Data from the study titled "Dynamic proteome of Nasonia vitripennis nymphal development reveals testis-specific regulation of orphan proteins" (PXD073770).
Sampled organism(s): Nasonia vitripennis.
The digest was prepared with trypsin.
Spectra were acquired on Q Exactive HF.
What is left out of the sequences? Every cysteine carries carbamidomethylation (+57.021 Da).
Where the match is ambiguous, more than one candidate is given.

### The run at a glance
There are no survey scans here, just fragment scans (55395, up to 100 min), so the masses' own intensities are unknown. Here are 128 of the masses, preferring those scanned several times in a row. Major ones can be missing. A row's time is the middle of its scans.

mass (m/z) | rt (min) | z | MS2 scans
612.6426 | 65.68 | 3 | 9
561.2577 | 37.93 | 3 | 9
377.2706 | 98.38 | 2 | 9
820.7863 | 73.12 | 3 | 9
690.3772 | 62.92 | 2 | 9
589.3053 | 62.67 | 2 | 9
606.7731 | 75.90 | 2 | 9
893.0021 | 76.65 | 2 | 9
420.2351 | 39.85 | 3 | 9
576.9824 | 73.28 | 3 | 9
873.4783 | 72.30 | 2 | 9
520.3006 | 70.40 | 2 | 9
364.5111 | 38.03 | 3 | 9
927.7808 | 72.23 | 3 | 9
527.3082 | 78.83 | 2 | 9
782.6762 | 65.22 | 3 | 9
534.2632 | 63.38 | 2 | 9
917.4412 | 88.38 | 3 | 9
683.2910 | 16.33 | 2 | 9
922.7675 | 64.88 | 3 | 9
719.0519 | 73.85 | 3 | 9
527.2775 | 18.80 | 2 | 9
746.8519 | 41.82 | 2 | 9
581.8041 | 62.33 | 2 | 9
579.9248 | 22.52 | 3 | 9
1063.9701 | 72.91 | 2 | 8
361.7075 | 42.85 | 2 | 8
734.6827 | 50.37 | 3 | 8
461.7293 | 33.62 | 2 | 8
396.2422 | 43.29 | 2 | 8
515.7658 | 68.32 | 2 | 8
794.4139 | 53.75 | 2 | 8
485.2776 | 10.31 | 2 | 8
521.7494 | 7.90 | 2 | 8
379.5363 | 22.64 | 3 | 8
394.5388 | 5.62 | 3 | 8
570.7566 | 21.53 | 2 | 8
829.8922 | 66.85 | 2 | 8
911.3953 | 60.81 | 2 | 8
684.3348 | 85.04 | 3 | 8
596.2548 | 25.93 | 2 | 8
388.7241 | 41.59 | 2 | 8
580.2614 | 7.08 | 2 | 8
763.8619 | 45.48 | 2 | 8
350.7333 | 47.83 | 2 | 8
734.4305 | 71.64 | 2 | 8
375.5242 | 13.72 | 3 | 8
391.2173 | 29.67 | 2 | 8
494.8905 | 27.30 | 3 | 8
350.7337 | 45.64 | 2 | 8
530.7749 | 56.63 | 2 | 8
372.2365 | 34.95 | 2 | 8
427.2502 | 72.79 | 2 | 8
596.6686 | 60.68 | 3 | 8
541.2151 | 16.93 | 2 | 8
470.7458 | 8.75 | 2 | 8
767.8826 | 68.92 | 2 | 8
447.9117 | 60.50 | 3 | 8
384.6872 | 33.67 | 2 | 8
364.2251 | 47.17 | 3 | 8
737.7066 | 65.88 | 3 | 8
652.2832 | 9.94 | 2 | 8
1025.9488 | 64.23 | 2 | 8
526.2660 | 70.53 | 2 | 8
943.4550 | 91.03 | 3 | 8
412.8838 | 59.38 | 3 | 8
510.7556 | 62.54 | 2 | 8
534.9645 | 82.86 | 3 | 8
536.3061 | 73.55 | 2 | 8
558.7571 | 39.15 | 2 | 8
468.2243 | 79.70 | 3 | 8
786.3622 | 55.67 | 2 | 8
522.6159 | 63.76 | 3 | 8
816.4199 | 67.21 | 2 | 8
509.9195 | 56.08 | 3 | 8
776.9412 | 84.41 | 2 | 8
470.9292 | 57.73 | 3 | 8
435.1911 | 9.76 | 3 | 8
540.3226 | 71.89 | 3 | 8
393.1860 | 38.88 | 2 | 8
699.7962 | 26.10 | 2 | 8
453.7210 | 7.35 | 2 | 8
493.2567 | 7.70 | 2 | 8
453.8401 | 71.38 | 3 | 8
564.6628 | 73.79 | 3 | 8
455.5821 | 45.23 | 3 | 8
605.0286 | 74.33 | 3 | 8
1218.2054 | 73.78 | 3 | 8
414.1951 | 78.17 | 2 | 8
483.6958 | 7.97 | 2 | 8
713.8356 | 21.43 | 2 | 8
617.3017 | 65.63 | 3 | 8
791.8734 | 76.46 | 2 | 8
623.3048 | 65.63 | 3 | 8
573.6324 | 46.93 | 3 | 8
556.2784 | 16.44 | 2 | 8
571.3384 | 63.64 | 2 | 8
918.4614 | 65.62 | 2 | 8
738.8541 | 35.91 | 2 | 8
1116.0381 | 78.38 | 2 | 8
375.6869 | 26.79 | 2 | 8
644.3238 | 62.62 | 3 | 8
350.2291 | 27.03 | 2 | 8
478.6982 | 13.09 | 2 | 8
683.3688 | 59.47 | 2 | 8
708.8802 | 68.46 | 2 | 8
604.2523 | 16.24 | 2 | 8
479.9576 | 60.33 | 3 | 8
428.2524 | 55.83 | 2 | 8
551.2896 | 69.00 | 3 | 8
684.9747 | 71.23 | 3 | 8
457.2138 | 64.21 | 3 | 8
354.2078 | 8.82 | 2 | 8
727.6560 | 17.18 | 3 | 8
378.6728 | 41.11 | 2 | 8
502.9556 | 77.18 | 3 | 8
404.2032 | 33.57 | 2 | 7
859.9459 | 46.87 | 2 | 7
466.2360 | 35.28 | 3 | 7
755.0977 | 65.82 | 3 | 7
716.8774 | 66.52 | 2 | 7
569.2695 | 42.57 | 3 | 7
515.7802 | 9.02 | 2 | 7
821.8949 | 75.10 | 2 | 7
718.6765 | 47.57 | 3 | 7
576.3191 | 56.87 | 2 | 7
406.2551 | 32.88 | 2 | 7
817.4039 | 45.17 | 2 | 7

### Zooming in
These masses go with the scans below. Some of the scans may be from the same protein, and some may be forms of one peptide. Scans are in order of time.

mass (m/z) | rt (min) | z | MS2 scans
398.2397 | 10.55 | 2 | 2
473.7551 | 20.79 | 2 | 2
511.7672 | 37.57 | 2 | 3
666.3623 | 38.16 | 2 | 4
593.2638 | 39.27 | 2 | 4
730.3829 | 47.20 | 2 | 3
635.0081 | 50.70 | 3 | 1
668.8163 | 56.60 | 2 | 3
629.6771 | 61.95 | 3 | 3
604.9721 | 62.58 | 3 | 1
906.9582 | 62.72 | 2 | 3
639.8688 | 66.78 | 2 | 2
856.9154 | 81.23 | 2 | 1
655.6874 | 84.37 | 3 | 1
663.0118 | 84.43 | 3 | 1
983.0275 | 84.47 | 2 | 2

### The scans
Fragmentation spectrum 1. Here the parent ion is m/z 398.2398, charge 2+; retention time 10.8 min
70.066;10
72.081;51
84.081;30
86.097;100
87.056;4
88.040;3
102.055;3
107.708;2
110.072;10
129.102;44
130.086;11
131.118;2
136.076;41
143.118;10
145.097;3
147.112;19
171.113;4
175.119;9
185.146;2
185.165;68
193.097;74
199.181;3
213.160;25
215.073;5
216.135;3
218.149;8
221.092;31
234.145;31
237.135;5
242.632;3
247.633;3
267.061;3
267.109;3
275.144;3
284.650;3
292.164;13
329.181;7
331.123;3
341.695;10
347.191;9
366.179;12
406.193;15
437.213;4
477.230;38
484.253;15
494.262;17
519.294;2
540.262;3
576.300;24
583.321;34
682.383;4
Labelled peaks: 72.081 is imm. V | 84.081 is imm. K-NH3 | 86.097 is imm. L/I | 102.055 is imm. E | 110.072 is imm. H | 129.102 is y1-H2O | 130.086 is y1-NH3 | 147.112 is y1 | 185.165 is a2 | 213.160 is b2 | 218.149 is y2 | 237.135 is int. VH | 242.632 is y4++ | 267.109 is int. HE | 292.164 is y5++ | 329.181 is y3-H2O | 341.695 is y6++ | 347.191 is y3 | 366.179 is int. VHE | 437.213 is int. VHEA | 484.253 is y4 | 583.321 is y5 | 682.383 is y6
Peptide: LVVHEAK
P(correct): 0.99
Other contenders: none found
From: T-complex protein 1 subunit theta (100116313, A0A7M7J578)

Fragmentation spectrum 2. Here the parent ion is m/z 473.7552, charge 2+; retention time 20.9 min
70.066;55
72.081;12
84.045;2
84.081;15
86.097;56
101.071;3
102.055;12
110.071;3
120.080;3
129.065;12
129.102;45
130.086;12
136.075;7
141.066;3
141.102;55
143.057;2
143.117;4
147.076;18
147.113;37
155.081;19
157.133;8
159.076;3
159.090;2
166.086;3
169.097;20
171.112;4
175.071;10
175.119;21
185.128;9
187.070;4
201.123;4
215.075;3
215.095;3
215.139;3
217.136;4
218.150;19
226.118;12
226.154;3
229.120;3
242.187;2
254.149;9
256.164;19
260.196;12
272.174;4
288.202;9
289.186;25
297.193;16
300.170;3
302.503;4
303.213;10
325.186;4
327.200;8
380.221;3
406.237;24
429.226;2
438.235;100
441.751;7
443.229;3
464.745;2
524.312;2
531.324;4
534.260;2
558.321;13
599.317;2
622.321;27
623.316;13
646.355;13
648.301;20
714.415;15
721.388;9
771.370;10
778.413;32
Labelled peaks: 70.066 is imm. P | 72.081 is imm. V | 84.045 is imm. Q-NH3 | 84.081 is imm. K-NH3 | 86.097 is imm. L/I | 101.071 is imm. Q | 129.102 is y1-H2O | 130.086 is y1-NH3 | 141.102 is a2 | 147.113 is y1 | 155.081 is int. PG | 169.097 is b2 | 226.118 is b3 | 242.187 is y2-H2O | 254.149 is int. PGV | 260.196 is y2 | 297.193 is a4 | 325.186 is b4 | 406.237 is y8-CH4SO++ | 429.226 is y8-H2O++ | 438.235 is y8++ | 441.751 is parent-CH4SO++ | 464.745 is parent-H2O++ | 558.321 is y5-CH4SO | 622.321 is y5 | 623.316 is b7-CH4SO | 714.415 is y7-CH4SO | 721.388 is y6 | 778.413 is y7
Peptide: APGVSQM[Oxidation]LK
P(correct): 0.99
Other contenders: none found
From: T-complex protein 1 subunit theta (100116313, A0A7M7J578)

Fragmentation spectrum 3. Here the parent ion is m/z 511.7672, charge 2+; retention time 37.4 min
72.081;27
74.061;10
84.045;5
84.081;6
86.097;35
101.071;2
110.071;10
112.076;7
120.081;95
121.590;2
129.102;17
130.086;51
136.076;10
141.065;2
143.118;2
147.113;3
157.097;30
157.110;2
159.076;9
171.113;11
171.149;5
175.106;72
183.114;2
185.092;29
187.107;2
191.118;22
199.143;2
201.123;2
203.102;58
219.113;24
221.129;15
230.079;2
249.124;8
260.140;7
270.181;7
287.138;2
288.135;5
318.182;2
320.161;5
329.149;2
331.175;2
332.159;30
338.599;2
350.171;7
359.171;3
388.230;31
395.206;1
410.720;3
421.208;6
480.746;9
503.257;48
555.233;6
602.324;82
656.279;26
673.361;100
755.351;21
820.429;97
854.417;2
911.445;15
Labelled peaks: 72.081 is imm. V | 74.061 is a1 | 120.081 is imm. F | 157.110 is y1-H2O | 175.106 is a2 | 185.092 is b2-H2O | 191.118 is int. FA-CO | 203.102 is b2 | 219.113 is int. FA | 221.129 is int. TF-CO | 230.079 is int. DN | 249.124 is int. TF | 318.182 is int. FAV | 320.161 is int. TFA | 332.159 is b3-H2O | 350.171 is b3 | 388.230 is y3 | 410.720 is y7++ | 421.208 is b4 | 503.257 is y4 | 602.324 is y5 | 673.361 is y6 | 820.429 is y7
Peptide: TTFAVDNVR
P(correct): 0.99
Other contenders: none found
From: T-complex protein 1 subunit theta (100116313, A0A7M7J578)
Likely interfering peptide: IGVVTCYGR (2+), giving 171.113 is b2 | 270.181 is b3 | 395.206 is y3 | 555.233 is y4 | 656.279 is y5 | 755.351 is y6 | 854.417 is y7 | 911.445 is y8

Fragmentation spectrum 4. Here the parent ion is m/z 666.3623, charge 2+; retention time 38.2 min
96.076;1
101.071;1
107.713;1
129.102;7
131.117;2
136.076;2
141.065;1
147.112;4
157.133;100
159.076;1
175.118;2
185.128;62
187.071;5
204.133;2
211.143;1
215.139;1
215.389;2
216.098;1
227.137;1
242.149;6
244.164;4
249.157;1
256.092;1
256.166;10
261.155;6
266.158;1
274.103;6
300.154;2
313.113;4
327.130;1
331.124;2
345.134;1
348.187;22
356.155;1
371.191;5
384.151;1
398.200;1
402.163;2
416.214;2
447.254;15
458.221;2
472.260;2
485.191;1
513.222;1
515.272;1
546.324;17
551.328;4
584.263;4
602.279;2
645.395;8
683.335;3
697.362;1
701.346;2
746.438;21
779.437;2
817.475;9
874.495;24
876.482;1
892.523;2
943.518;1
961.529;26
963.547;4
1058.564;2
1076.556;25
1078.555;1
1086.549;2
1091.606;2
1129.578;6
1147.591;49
Labelled peaks: 129.102 is y1-H2O | 147.112 is y1 | 157.133 is a2 | 159.076 is int. AD-CO | 185.128 is b2 | 187.071 is int. AD | 204.133 is y2 | 216.098 is int. SGA | 256.092 is int. ADS-H2O | 256.166 is b3 | 261.155 is y3 | 274.103 is int. ADS | 300.154 is int. IAD | 331.124 is int. ADSG | 348.187 is y4 | 371.191 is b4 | 447.254 is y5 | 458.221 is b5 | 472.260 is y11-H2O++ | 546.324 is y6 | 645.395 is y7 | 746.438 is y8 | 817.475 is y9 | 874.495 is y10 | 943.518 is y11-H2O | 961.529 is y11 | 1076.556 is y12 | 1129.578 is y13-H2O | 1147.591 is y13
Peptide: AIADSGATVVVSGGK
P(correct): 0.99
Other contenders: none found
From: T-complex protein 1 subunit theta (100116313, A0A7M7J578)

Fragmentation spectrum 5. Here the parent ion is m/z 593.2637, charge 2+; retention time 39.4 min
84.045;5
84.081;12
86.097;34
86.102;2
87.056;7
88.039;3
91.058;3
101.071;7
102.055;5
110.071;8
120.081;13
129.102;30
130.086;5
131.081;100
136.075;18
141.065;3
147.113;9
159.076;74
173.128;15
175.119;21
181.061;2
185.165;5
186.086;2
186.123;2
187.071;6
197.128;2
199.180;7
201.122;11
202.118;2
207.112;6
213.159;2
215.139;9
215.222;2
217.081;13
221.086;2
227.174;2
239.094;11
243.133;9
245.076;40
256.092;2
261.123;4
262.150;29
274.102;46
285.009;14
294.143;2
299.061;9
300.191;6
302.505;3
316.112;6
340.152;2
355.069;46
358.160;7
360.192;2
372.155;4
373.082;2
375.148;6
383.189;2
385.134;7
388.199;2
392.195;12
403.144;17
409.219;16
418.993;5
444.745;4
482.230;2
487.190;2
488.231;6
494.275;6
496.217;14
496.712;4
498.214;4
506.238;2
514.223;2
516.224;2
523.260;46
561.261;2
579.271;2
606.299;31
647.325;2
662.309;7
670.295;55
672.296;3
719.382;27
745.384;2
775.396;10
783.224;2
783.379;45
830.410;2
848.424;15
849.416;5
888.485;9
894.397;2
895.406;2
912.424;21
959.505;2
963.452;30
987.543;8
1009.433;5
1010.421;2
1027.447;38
Labelled peaks: 84.045 is imm. E-H2O | 86.097 is imm. L/I | 87.056 is imm. N | 88.039 is imm. D | 102.055 is imm. E | 120.081 is imm. F | 131.081 is a2 | 141.065 is b2-H2O | 159.076 is b2 | 175.119 is y1 | 187.071 is int. AD | 215.139 is int. EL-CO | 217.081 is int. DE-CO | 243.133 is int. EL | 245.076 is int. DE | 256.092 is b3-H2O | 262.150 is y2 | 274.102 is b3 | 316.112 is int. ADE | 340.152 is int. DEL-H2O | 358.160 is int. DEL | 360.192 is y6-CH4SO++ | 375.148 is a4 | 383.189 is y6-H2O++ | 385.134 is b4-H2O | 392.195 is y6++ | 403.144 is b4 | 409.219 is y3 | 482.230 is y8-CH4SO++ | 488.231 is a5 | 498.214 is b5-H2O | 506.238 is y4-NH3 | 514.223 is y8++ | 516.224 is b5 | 523.260 is y4 | 561.261 is parent-CH4SO++ | 606.299 is y5-CH4SO | 670.295 is y5 | 719.382 is y6-CH4SO | 783.379 is y6 | 848.424 is y7-CH4SO | 912.424 is y7 | 963.452 is y8-CH4SO | 1009.433 is y8-H2O | 1010.421 is y8-NH3 | 1027.447 is y8
Peptide: SADELM[Oxidation]NFSR
P(correct): 0.99
Other contenders: none found
From: T-complex protein 1 subunit theta (100116313, A0A7M7J578)

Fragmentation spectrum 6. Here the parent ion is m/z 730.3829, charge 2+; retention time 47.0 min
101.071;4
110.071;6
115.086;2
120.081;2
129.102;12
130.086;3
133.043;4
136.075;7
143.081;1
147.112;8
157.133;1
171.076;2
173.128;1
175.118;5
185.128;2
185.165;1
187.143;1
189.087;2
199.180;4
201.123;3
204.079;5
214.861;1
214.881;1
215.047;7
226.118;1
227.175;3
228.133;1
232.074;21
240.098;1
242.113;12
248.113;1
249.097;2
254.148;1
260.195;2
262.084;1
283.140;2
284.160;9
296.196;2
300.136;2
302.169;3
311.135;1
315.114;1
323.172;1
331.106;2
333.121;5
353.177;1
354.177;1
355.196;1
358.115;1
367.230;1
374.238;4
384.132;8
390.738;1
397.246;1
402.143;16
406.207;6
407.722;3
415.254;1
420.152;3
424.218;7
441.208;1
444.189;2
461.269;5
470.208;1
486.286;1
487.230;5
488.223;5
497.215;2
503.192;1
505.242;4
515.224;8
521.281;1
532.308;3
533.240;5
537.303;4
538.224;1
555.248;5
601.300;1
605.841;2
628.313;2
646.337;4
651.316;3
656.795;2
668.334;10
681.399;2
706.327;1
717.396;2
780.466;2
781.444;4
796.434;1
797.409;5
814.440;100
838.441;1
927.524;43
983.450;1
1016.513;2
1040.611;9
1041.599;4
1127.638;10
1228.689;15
Labelled peaks: 129.102 is y1-H2O | 130.086 is y1-NH3 | 133.043 is imm. C(cam) | 147.112 is y1 | 171.076 is int. TS-H2O | 173.128 is int. SI-CO | 189.087 is int. TS | 199.180 is int. IL-CO | 201.123 is int. SI | 204.079 is a2 | 227.175 is int. IL | 228.133 is int. NI | 232.074 is b2 | 260.195 is y2 | 262.084 is int. CT | 283.140 is int. PAN | 284.160 is int. TSI-H2O | 302.169 is int. TSI | 315.114 is b3-H2O | 333.121 is b3 | 354.177 is int. PANA | 374.238 is y3 | 402.143 is b4-H2O | 407.722 is y8++ | 415.254 is int. TSIL | 420.152 is b4 | 441.208 is int. PANAS | 461.269 is y4 | 505.242 is a5 | 515.224 is b5-H2O | 532.308 is y5 | 533.240 is b5 | 555.248 is int. PANASN | 605.841 is y12-H2O++ | 628.313 is b6-H2O | 717.396 is y7 | 796.434 is y8-H2O | 797.409 is y8-NH3 | 814.440 is y8 | 927.524 is y9 | 1040.611 is y10 | 1127.638 is y11 | 1228.689 is y12
Peptide: ACTSILPANASNIK
P(correct): 0.99
Other contenders: none found
From: T-complex protein 1 subunit theta (100116313, A0A7M7J578)

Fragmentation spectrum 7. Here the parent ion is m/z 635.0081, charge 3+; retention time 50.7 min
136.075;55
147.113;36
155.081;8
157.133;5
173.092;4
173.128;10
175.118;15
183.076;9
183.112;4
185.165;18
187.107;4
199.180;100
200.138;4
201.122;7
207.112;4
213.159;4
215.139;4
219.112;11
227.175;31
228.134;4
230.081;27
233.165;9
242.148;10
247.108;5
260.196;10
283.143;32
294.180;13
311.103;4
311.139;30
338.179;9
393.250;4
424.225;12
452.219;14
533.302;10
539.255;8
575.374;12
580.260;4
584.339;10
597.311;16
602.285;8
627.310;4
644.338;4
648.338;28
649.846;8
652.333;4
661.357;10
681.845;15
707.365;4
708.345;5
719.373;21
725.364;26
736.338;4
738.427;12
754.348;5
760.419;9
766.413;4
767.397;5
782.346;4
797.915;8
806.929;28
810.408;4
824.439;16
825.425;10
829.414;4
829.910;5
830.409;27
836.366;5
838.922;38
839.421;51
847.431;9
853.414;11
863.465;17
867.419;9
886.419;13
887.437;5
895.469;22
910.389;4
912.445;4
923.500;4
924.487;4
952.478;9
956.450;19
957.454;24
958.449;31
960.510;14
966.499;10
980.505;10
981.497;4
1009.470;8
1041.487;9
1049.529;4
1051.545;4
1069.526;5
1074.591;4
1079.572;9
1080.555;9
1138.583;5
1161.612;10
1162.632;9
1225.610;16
Labelled peaks: 147.113 is y1 | 199.180 is a2 | 227.175 is b2 | 294.180 is y2 | 338.179 is int. LHS | 393.250 is y3 | 597.311 is y5 | 649.846 is y12-CH4SO++ | 681.845 is y12++ | 708.345 is y6-NH3 | 725.364 is y6 | 810.408 is y15++ | 824.439 is y7 | 829.910 is y16-H2O++ | 830.409 is y16-NH3++ | 838.922 is y16++ | 839.421 is y16++ 13C | 863.465 is y17-CH4SO++ | 895.469 is y17++ | 923.500 is y8 | 980.505 is b10 | 1051.545 is y9 | 1074.591 is y10-CH4SO | 1079.572 is b11 | 1138.583 is y10 | 1161.612 is b12-NH3 | 1225.610 is y11
Peptide: ILGSGLHSSQVVQGM[Oxidation]VFK
P(correct): 0.99
Other contenders: none found
From: T-complex protein 1 subunit theta (100116313, A0A7M7J578)
Likely interfering peptide: YFIQAPSAVM[Oxidation]K (2+), giving 311.139 is b2 | 424.225 is b3 | 648.338 is y6 | 719.373 is y7 | 847.431 is y8 | 960.510 is y9

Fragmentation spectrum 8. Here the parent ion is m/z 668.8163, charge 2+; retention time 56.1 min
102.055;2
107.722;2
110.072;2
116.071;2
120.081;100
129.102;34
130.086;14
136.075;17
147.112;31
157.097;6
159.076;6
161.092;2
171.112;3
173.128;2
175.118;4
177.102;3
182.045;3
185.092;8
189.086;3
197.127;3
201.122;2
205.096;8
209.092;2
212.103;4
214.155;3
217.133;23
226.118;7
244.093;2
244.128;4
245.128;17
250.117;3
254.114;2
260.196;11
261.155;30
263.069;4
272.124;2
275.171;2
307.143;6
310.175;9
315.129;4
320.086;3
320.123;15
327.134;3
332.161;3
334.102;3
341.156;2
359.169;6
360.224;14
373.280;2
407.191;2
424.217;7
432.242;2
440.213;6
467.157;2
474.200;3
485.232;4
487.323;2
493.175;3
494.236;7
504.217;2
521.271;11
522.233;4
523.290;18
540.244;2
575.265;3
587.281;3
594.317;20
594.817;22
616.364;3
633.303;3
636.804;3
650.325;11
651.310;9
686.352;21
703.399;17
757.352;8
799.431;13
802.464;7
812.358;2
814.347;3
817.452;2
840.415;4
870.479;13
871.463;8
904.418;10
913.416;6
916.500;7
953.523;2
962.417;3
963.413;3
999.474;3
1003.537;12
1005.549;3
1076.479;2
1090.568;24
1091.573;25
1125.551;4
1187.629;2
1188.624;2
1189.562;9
Labelled peaks: 120.081 is imm. F | 129.102 is y1-H2O | 130.086 is y1-NH3 | 136.075 is imm. Y | 147.112 is y1 | 177.102 is a2 | 205.096 is b2 | 244.128 is y2-NH3 | 261.155 is y2 | 320.123 is b3 | 360.224 is y3 | 467.157 is b4 | 474.200 is b5-CH4SO | 523.290 is y4 | 540.244 is int. YYVN | 587.281 is b6-CH4SO | 686.352 is y5 | 799.431 is y6 | 814.347 is b7 | 870.479 is y7 | 1076.479 is b9 | 1125.551 is y10-CH4SO | 1189.562 is y10
Peptide: FGDM[Oxidation]ALYYVNK
P(correct): 0.99
Other contenders: none found
From: T-complex protein 1 subunit theta (100116313, A0A7M7J578)
Likely interfering peptide: FPSSNVSENLLK (2+), giving 245.128 is b2 | 260.196 is y2 | 332.161 is b3 | 373.280 is y3 | 487.323 is y4 | 616.364 is y5 | 703.399 is y6 | 802.464 is y7 | 962.417 is b9 | 1003.537 is y9 | 1090.568 is y10 | 1187.629 is y11

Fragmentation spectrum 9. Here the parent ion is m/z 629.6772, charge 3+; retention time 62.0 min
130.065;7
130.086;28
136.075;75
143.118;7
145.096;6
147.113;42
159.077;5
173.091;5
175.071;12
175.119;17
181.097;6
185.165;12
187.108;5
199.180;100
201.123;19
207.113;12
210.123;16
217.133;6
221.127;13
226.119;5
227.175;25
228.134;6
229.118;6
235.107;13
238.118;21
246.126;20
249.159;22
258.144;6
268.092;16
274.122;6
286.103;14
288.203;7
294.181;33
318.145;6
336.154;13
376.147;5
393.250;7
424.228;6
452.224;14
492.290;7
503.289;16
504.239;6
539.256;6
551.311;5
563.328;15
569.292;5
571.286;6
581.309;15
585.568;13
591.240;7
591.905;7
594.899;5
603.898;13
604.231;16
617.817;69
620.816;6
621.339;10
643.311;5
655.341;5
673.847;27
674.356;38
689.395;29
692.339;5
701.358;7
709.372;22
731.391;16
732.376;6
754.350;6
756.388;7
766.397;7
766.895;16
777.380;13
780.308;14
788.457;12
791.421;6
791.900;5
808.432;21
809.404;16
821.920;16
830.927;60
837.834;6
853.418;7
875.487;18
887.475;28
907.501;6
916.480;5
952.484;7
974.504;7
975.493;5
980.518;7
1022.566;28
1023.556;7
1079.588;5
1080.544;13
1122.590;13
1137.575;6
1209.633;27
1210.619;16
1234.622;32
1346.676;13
Compared with scan 7, this peptide measures about 15.99 Da lighter. Recurring here: that scan's b2, b10, b11, y1, y2 and y3. Shifted by that mass: scan 7's y5 to 581.309, y6 to 709.372, y7 to 808.432, y8 to 907.501, y10 to 1122.590.
Labelled peaks: 130.086 is y1-NH3 | 147.113 is y1 | 199.180 is a2 | 227.175 is b2 | 258.144 is int. LGS | 294.181 is y2 | 393.250 is y3 | 581.309 is y5 | 673.847 is y12++ | 692.339 is y6-NH3 | 709.372 is y6 | 791.421 is y7-NH3 | 808.432 is y7 | 821.920 is y16-H2O++ | 830.927 is y16++ | 887.475 is y17++ | 907.501 is y8 | 980.518 is b10 | 1079.588 is b11 | 1122.590 is y10 | 1209.633 is y11 | 1346.676 is y12
Peptide: ILGSGLHSSQVVQGMVFK
P(correct): 0.99
Other contenders: none found
From: T-complex protein 1 subunit theta (100116313, A0A7M7J578)

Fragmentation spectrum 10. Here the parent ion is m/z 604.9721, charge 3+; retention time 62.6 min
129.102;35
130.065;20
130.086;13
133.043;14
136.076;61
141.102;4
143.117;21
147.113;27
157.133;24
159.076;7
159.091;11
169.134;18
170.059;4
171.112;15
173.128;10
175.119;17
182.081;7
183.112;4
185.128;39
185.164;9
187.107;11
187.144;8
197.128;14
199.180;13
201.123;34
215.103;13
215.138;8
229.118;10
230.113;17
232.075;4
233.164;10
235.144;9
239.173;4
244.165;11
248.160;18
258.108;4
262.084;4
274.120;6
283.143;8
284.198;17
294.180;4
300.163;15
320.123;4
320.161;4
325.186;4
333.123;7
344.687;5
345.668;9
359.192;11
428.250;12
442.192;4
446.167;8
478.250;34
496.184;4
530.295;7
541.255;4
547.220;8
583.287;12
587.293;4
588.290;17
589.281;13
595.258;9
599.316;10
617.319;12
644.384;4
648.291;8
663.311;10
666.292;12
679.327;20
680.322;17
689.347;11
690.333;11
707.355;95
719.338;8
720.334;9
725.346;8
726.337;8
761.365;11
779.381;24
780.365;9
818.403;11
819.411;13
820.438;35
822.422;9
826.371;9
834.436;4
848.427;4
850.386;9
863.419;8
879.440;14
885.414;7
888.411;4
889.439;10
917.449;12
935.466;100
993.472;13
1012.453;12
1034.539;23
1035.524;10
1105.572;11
Labelled peaks: 129.102 is y1-H2O | 130.086 is y1-NH3 | 133.043 is imm. C(cam) | 136.076 is imm. Y | 143.117 is int. AV-CO | 147.113 is y1 | 157.133 is a2 | 171.112 is int. AV | 185.128 is b2 | 187.107 is int. VD-CO | 187.144 is int. IT-CO | 197.128 is int. IT-H2O | 201.123 is int. DI-CO | 215.103 is int. VD | 215.138 is int. IT | 229.118 is int. DI | 230.113 is int. TQ | 232.075 is int. CA | 248.160 is y2 | 262.084 is int. TC | 284.198 is b3 | 333.123 is int. TCA | 345.668 is y6-NH3++ | 359.192 is y3-H2O | 446.167 is int. CAVD | 478.250 is y4 | 496.184 is int. YTCA | 530.295 is b5-H2O | 589.281 is y5-NH3 | 689.347 is y6-H2O | 690.333 is b6-H2O | 707.355 is y6 | 761.365 is b7-H2O | 779.381 is b7 | 820.438 is y7 | 917.449 is y8-H2O | 935.466 is y8 | 993.472 is b9 | 1034.539 is y9 | 1105.572 is y10
Peptide: IAVYTCAVDITQTETK
P(correct): 0.99
Other contenders: none found
From: T-complex protein 1 subunit theta (100116313, A0A7M7J578)

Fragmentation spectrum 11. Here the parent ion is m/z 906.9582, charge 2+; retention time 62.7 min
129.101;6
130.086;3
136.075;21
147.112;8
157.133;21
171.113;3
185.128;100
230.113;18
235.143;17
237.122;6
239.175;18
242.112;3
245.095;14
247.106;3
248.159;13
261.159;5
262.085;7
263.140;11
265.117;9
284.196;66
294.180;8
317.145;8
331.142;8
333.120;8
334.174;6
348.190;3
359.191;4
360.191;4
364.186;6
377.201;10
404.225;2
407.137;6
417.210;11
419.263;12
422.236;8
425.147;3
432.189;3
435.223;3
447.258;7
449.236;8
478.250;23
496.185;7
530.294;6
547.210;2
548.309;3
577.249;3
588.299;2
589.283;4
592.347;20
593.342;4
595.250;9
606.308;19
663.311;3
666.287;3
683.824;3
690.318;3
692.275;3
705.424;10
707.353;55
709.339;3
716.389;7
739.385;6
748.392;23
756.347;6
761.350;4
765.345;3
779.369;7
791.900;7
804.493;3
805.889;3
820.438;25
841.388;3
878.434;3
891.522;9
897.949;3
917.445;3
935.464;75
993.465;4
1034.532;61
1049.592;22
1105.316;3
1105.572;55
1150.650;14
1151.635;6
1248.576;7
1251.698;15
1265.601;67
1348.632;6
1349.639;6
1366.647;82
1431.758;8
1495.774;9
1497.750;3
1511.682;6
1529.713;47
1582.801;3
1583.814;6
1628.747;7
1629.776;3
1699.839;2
The same neutral mass as scan 10, at another charge and at about the same time. The peaks in common include that scan's y1, y2, y4, y6, y7, y8, y9 and y10.
Labelled peaks: 129.101 is y1-H2O | 130.086 is y1-NH3 | 136.075 is imm. Y | 147.112 is y1 | 157.133 is a2 | 171.113 is int. AV | 185.128 is b2 | 235.143 is int. VY-CO | 237.122 is int. YT-CO | 247.106 is int. YT-H2O | 248.159 is y2 | 262.085 is int. TC | 263.140 is int. VY | 265.117 is int. YT | 284.196 is b3 | 331.142 is int. CAV | 333.120 is int. TCA | 334.174 is int. AVY | 359.191 is y3-H2O | 364.186 is int. VYT | 377.201 is y3 | 407.137 is int. YTC-H2O | 419.263 is a4 | 425.147 is int. YTC | 432.189 is int. TCAV | 435.223 is int. AVYT | 447.258 is b4 | 478.250 is y4 | 496.185 is int. YTCA | 530.294 is b5-H2O | 548.309 is b5 | 588.299 is y5-H2O | 589.283 is y5-NH3 | 606.308 is y5 | 683.824 is y12++ | 690.318 is b6-H2O | 707.353 is y6 | 756.347 is y13-H2O++ | 779.369 is b7 | 805.889 is y14-H2O++ | 820.438 is y7 | 878.434 is b8 | 897.949 is parent-H2O++ | 917.445 is y8-H2O | 935.464 is y8 | 993.465 is b9 | 1034.532 is y9 | 1105.572 is y10 | 1248.576 is y11-NH3 | 1265.601 is y11 | 1348.632 is y12-H2O | 1349.639 is y12-H2O 13C | 1366.647 is y12 | 1529.713 is y13
Peptide: IAVYTCAVDITQTETK
P(correct): 0.99
Other contenders: none found
From: T-complex protein 1 subunit theta (100116313, A0A7M7J578)
Likely interfering peptide: TQSPM[Oxidation]TTGTSVIGLQFK (2+), giving 230.113 is b2 | 294.180 is y2 | 317.145 is b3 | 422.236 is y3 | 592.347 is y5 | 705.424 is y6 | 804.493 is y7 | 891.522 is y8 | 1049.592 is y10 | 1150.650 is y11 | 1251.698 is y12 | 1495.774 is y14 | 1582.801 is y15

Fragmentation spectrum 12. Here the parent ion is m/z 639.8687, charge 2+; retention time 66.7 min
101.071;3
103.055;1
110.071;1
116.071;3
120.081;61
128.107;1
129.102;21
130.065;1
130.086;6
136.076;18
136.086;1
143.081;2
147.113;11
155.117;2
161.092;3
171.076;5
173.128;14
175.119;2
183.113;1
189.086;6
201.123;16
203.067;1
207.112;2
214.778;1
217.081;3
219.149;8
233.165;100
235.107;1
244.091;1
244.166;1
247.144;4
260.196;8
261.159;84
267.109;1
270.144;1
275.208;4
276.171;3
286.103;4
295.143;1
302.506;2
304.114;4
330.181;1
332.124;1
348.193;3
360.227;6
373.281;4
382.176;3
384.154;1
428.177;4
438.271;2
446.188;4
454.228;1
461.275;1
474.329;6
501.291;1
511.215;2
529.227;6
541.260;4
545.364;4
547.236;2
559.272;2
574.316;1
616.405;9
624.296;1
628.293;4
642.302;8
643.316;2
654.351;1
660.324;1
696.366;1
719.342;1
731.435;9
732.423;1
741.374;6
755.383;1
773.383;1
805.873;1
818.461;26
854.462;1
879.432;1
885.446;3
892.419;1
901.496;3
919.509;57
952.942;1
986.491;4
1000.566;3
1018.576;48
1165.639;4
Labelled peaks: 120.081 is imm. F | 129.102 is y1-H2O | 130.086 is y1-NH3 | 143.081 is int. AA | 147.113 is y1 | 161.092 is int. TS-CO | 171.076 is int. TS-H2O | 173.128 is int. VT-CO | 183.113 is int. VT-H2O | 189.086 is int. TS | 201.123 is int. VT | 203.067 is int. SD | 219.149 is int. FV-CO | 233.165 is a2 | 247.144 is int. FV | 260.196 is y2 | 261.159 is b2 | 286.103 is int. TSD-H2O | 304.114 is int. TSD | 330.181 is int. FVT-H2O | 348.193 is int. FVT | 360.227 is b3 | 373.281 is y3 | 461.275 is b4 | 474.329 is y4 | 545.364 is y5 | 574.316 is y11-H2O++ | 616.405 is y6 | 731.435 is y7 | 818.461 is y8 | 901.496 is y9-H2O | 919.509 is y9 | 1000.566 is y10-H2O | 1018.576 is y10 | 1165.639 is y11
Peptide: LFVTSDAATIIK
P(correct): 0.99
Other contenders: none found
From: T-complex protein 1 subunit theta (100116313, A0A7M7J578)

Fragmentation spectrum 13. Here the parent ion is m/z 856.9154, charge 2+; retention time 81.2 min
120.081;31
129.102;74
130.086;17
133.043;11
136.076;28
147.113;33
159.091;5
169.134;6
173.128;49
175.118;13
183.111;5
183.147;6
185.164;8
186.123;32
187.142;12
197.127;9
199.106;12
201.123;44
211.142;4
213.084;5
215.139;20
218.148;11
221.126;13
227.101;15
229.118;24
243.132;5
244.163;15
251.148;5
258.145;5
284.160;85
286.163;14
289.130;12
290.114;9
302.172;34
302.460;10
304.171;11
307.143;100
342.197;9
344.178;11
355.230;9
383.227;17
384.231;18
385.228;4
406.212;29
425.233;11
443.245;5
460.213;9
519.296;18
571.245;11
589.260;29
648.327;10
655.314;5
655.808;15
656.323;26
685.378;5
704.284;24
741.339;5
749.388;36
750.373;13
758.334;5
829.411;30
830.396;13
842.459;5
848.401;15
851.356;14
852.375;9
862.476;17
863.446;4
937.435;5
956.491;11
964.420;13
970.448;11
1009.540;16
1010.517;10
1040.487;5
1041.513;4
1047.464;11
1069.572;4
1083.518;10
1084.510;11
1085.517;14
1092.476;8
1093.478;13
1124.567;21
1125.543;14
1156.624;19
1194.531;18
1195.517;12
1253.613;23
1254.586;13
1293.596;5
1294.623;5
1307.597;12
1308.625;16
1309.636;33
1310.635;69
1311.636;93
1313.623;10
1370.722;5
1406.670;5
Labelled peaks: 120.081 is imm. F | 129.102 is y1-H2O | 130.086 is y1-NH3 | 133.043 is imm. C(cam) | 136.076 is imm. Y | 147.113 is y1 | 289.130 is y2-H2O | 290.114 is y2-NH3 | 307.143 is y2 | 406.212 is y3 | 460.213 is b4 | 519.296 is y4 | 571.245 is b5-H2O | 589.260 is b5 | 648.327 is y5 | 704.284 is b6 | 749.388 is y6 | 848.401 is parent-NH3++ | 851.356 is b7 | 862.476 is y7 | 1009.540 is y8 | 1047.464 is b9-H2O | 1124.567 is y9 | 1194.531 is b10 | 1253.613 is y10 | 1307.597 is b11 | 1406.670 is b12
Peptide: [Gln->pyro-Glu]-QYGKEDFITELVCK
P(correct): 0.99
Other contenders: none found
From: T-complex protein 1 subunit theta (100116313, A0A7M7J578)

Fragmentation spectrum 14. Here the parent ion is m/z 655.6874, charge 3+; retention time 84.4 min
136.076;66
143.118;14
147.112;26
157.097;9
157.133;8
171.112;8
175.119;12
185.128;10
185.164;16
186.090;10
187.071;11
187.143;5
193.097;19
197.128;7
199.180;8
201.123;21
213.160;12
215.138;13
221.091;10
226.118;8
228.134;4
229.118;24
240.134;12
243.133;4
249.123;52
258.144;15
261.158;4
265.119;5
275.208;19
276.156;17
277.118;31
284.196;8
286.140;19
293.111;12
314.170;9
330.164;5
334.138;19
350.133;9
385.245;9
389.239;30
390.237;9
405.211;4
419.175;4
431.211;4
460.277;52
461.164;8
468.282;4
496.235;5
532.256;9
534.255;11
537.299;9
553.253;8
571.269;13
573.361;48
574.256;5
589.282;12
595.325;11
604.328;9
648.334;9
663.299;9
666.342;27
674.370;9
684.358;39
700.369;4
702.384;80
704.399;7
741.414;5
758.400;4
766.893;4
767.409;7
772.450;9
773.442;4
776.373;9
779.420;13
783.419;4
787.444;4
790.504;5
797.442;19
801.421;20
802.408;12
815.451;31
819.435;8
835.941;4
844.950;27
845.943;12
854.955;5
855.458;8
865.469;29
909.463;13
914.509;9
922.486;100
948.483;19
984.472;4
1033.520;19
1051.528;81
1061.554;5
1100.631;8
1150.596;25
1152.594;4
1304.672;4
Labelled peaks: 136.076 is imm. Y | 143.118 is a2 | 147.112 is y1 | 157.133 is int. IA-CO | 171.112 is b2 | 185.128 is int. IA | 185.164 is int. IV-CO | 187.071 is int. EG | 187.143 is int. IT-CO | 193.097 is int. GY-CO | 197.128 is int. IT-H2O | 201.123 is int. VE-CO | 213.160 is int. IV | 215.138 is int. IT | 221.091 is int. GY | 229.118 is int. VE | 243.133 is int. EI | 258.144 is y2-H2O | 265.119 is int. YE-CO | 276.156 is y2 | 284.196 is b3 | 286.140 is int. VEG | 293.111 is int. YE | 314.170 is int. EIA | 330.164 is int. SEI | 350.133 is int. EGY | 385.245 is b4 | 389.239 is y3 | 419.175 is int. TTSE | 431.211 is int. TSEI | 460.277 is y4 | 468.282 is b5-H2O | 573.361 is y5 | 684.358 is b7-H2O | 797.442 is b8-H2O | 815.451 is b8 | 865.469 is y7 | 914.509 is b9 | 922.486 is y8 | 1033.520 is y9-H2O | 1051.528 is y9 | 1150.596 is y10
Peptide: LGITTSEIVEGYEIALEK
P(correct): 0.99
Other contenders: none found
From: T-complex protein 1 subunit theta (100116313, A0A7M7J578)
Likely interfering peptide: FEGVEVDKLFTYFDKK (3+), giving 275.208 is y2 | 277.118 is b2 | 334.138 is b3 | 390.237 is y3 | 537.299 is y4 | 700.369 is y5 | 948.483 is y7

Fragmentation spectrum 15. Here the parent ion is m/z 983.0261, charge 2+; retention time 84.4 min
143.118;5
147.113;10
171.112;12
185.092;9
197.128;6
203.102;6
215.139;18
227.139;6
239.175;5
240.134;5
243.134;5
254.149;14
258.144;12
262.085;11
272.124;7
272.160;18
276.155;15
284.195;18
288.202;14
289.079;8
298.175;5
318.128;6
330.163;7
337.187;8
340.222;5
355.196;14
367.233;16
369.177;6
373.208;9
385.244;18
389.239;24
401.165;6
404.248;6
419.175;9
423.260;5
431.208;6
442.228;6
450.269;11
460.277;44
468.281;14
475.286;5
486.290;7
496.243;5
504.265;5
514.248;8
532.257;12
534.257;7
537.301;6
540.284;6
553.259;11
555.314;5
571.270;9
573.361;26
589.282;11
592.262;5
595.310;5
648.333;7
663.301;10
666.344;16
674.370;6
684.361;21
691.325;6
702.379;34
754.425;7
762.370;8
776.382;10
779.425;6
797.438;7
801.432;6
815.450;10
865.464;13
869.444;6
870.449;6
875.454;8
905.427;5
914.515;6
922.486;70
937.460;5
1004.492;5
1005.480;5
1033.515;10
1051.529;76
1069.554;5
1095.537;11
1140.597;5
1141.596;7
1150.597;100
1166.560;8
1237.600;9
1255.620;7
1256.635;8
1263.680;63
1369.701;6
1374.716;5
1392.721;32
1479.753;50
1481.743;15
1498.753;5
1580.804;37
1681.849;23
The same neutral mass as scan 14, at another charge and at about the same time. Shared peaks include that scan's y2, y3, y4, y5, y7, y8, y9 and y10.
Labelled peaks: 143.118 is a2 | 147.113 is y1 | 171.112 is b2 | 185.092 is int. TT-H2O | 197.128 is int. IT-H2O | 203.102 is int. TT | 215.139 is int. IT | 243.134 is int. EI | 254.149 is int. GIT-H2O | 258.144 is y2-H2O | 272.160 is int. GIT | 276.155 is y2 | 284.195 is b3 | 318.128 is int. TSE | 330.163 is int. SEI | 367.233 is b4-H2O | 373.208 is int. GITT | 385.244 is b4 | 389.239 is y3 | 419.175 is int. TTSE | 460.277 is y4 | 468.281 is b5-H2O | 486.290 is b5 | 555.314 is b6-H2O | 573.361 is y5 | 684.361 is b7-H2O | 797.438 is b8-H2O | 815.450 is b8 | 865.464 is y7 | 914.515 is b9 | 922.486 is y8 | 1033.515 is y9-H2O | 1051.529 is y9 | 1150.597 is y10 | 1263.680 is y11 | 1374.716 is y12-H2O | 1392.721 is y12 | 1479.753 is y13 | 1580.804 is y14 | 1681.849 is y15
Peptide: LGITTSEIVEGYEIALEK
P(correct): 0.99
Other contenders: none found
From: T-complex protein 1 subunit theta (100116313, A0A7M7J578)

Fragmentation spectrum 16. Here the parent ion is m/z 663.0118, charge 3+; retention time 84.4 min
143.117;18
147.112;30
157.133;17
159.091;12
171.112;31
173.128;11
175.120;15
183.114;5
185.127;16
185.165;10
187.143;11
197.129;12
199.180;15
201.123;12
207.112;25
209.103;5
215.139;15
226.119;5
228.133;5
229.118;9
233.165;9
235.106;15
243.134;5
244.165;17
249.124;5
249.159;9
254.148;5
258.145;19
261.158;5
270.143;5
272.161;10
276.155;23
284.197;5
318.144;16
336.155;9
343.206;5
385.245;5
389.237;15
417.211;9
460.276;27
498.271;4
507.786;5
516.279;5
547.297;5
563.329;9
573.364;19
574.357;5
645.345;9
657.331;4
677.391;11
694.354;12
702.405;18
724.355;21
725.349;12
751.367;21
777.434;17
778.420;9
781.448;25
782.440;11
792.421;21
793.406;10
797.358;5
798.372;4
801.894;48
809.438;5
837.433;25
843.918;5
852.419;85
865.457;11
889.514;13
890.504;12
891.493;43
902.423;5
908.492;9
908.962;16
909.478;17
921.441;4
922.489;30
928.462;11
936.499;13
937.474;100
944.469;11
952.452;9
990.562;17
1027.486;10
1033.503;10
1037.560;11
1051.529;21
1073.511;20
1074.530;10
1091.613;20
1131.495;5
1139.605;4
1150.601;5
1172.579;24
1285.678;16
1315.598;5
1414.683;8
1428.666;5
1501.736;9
Relative to scan 14, this peptide measures about 21.97 Da heavier. Recurring here: scan 14's y2, y3, y4, y5, y7, y8, y9 and y10. Shifted by that mass: that scan's b8 to 837.433, b9 to 936.499.
Labelled peaks: 143.117 is a2 | 147.112 is y1 | 157.133 is int. IA-CO | 171.112 is b2 | 185.127 is int. IA | 187.143 is int. IT-CO | 197.129 is int. IT-H2O | 201.123 is int. VE-CO | 215.139 is int. IT | 229.118 is int. VE | 243.134 is int. EI | 254.148 is int. GIT-H2O | 258.145 is y2-H2O | 272.161 is int. GIT | 276.155 is y2 | 284.197 is b3 | 385.245 is b4 | 389.237 is y3 | 460.276 is y4 | 573.364 is y5 | 657.331 is parent-NH3+++ | 702.405 is y6 | 724.355 is b7 | 751.367 is y13++ | 801.894 is y14++ | 809.438 is a8 | 837.433 is b8 | 843.918 is y15-NH3++ | 852.419 is y15++ | 865.457 is y7 | 908.962 is y16++ | 922.489 is y8 | 928.462 is y17-H2O++ | 936.499 is b9 | 937.474 is y17++ | 1051.529 is y9 | 1150.601 is y10 | 1414.683 is b13 | 1501.736 is y13
Peptide: LGITTSEIVEGYEIALEK, carrying a sodium ion in place of a proton (+21.982 Da) at an undetermined site
P(correct): 0.90
Other contenders: none found
From: T-complex protein 1 subunit theta (100116313, A0A7M7J578)

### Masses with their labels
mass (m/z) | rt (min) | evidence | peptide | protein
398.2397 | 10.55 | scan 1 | LVVHEAK | T-complex protein 1 subunit theta (A0A7M7J578)
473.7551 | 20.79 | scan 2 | APGVSQM[Oxidation]LK | T-complex protein 1 subunit theta (A0A7M7J578)
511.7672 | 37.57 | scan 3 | TTFAVDNVR | T-complex protein 1 subunit theta (A0A7M7J578)
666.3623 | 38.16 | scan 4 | AIADSGATVVVSGGK | T-complex protein 1 subunit theta (A0A7M7J578)
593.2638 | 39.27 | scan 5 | SADELM[Oxidation]NFSR | T-complex protein 1 subunit theta (A0A7M7J578)
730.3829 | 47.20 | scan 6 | ACTSILPANASNIK | T-complex protein 1 subunit theta (A0A7M7J578)
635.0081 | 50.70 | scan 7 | ILGSGLHSSQVVQGM[Oxidation]VFK | T-complex protein 1 subunit theta (A0A7M7J578)
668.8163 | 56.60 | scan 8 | FGDM[Oxidation]ALYYVNK | T-complex protein 1 subunit theta (A0A7M7J578)
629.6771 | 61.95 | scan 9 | ILGSGLHSSQVVQGMVFK | T-complex protein 1 subunit theta (A0A7M7J578)
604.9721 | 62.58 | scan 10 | IAVYTCAVDITQTETK | T-complex protein 1 subunit theta (A0A7M7J578)
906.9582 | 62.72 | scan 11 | IAVYTCAVDITQTETK | T-complex protein 1 subunit theta (A0A7M7J578)
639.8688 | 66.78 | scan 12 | LFVTSDAATIIK | T-complex protein 1 subunit theta (A0A7M7J578)
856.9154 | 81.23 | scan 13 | [Gln->pyro-Glu]-QYGKEDFITELVCK | T-complex protein 1 subunit theta (A0A7M7J578)
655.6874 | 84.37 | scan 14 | LGITTSEIVEGYEIALEK | T-complex protein 1 subunit theta (A0A7M7J578)
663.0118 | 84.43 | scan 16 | LGITTSEIVEGYEIALEK + a sodium ion in place of a proton (+21.982 Da) (site open) | T-complex protein 1 subunit theta (A0A7M7J578)
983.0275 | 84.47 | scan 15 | LGITTSEIVEGYEIALEK | T-complex protein 1 subunit theta (A0A7M7J578)

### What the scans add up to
- Scans 1, 2, 3, 4, 5, 6, 7, 8, 9, 10, 11, 12, 13, 14, 15 and 16: 12 peptides of T-complex protein 1 subunit theta (100116313, A0A7M7J578). These scans cover residues 8-16, 63-74, 121-138, 146-152, 172-208, 212-229, 244-259, 266-275 and 287-312 of its 552 residues.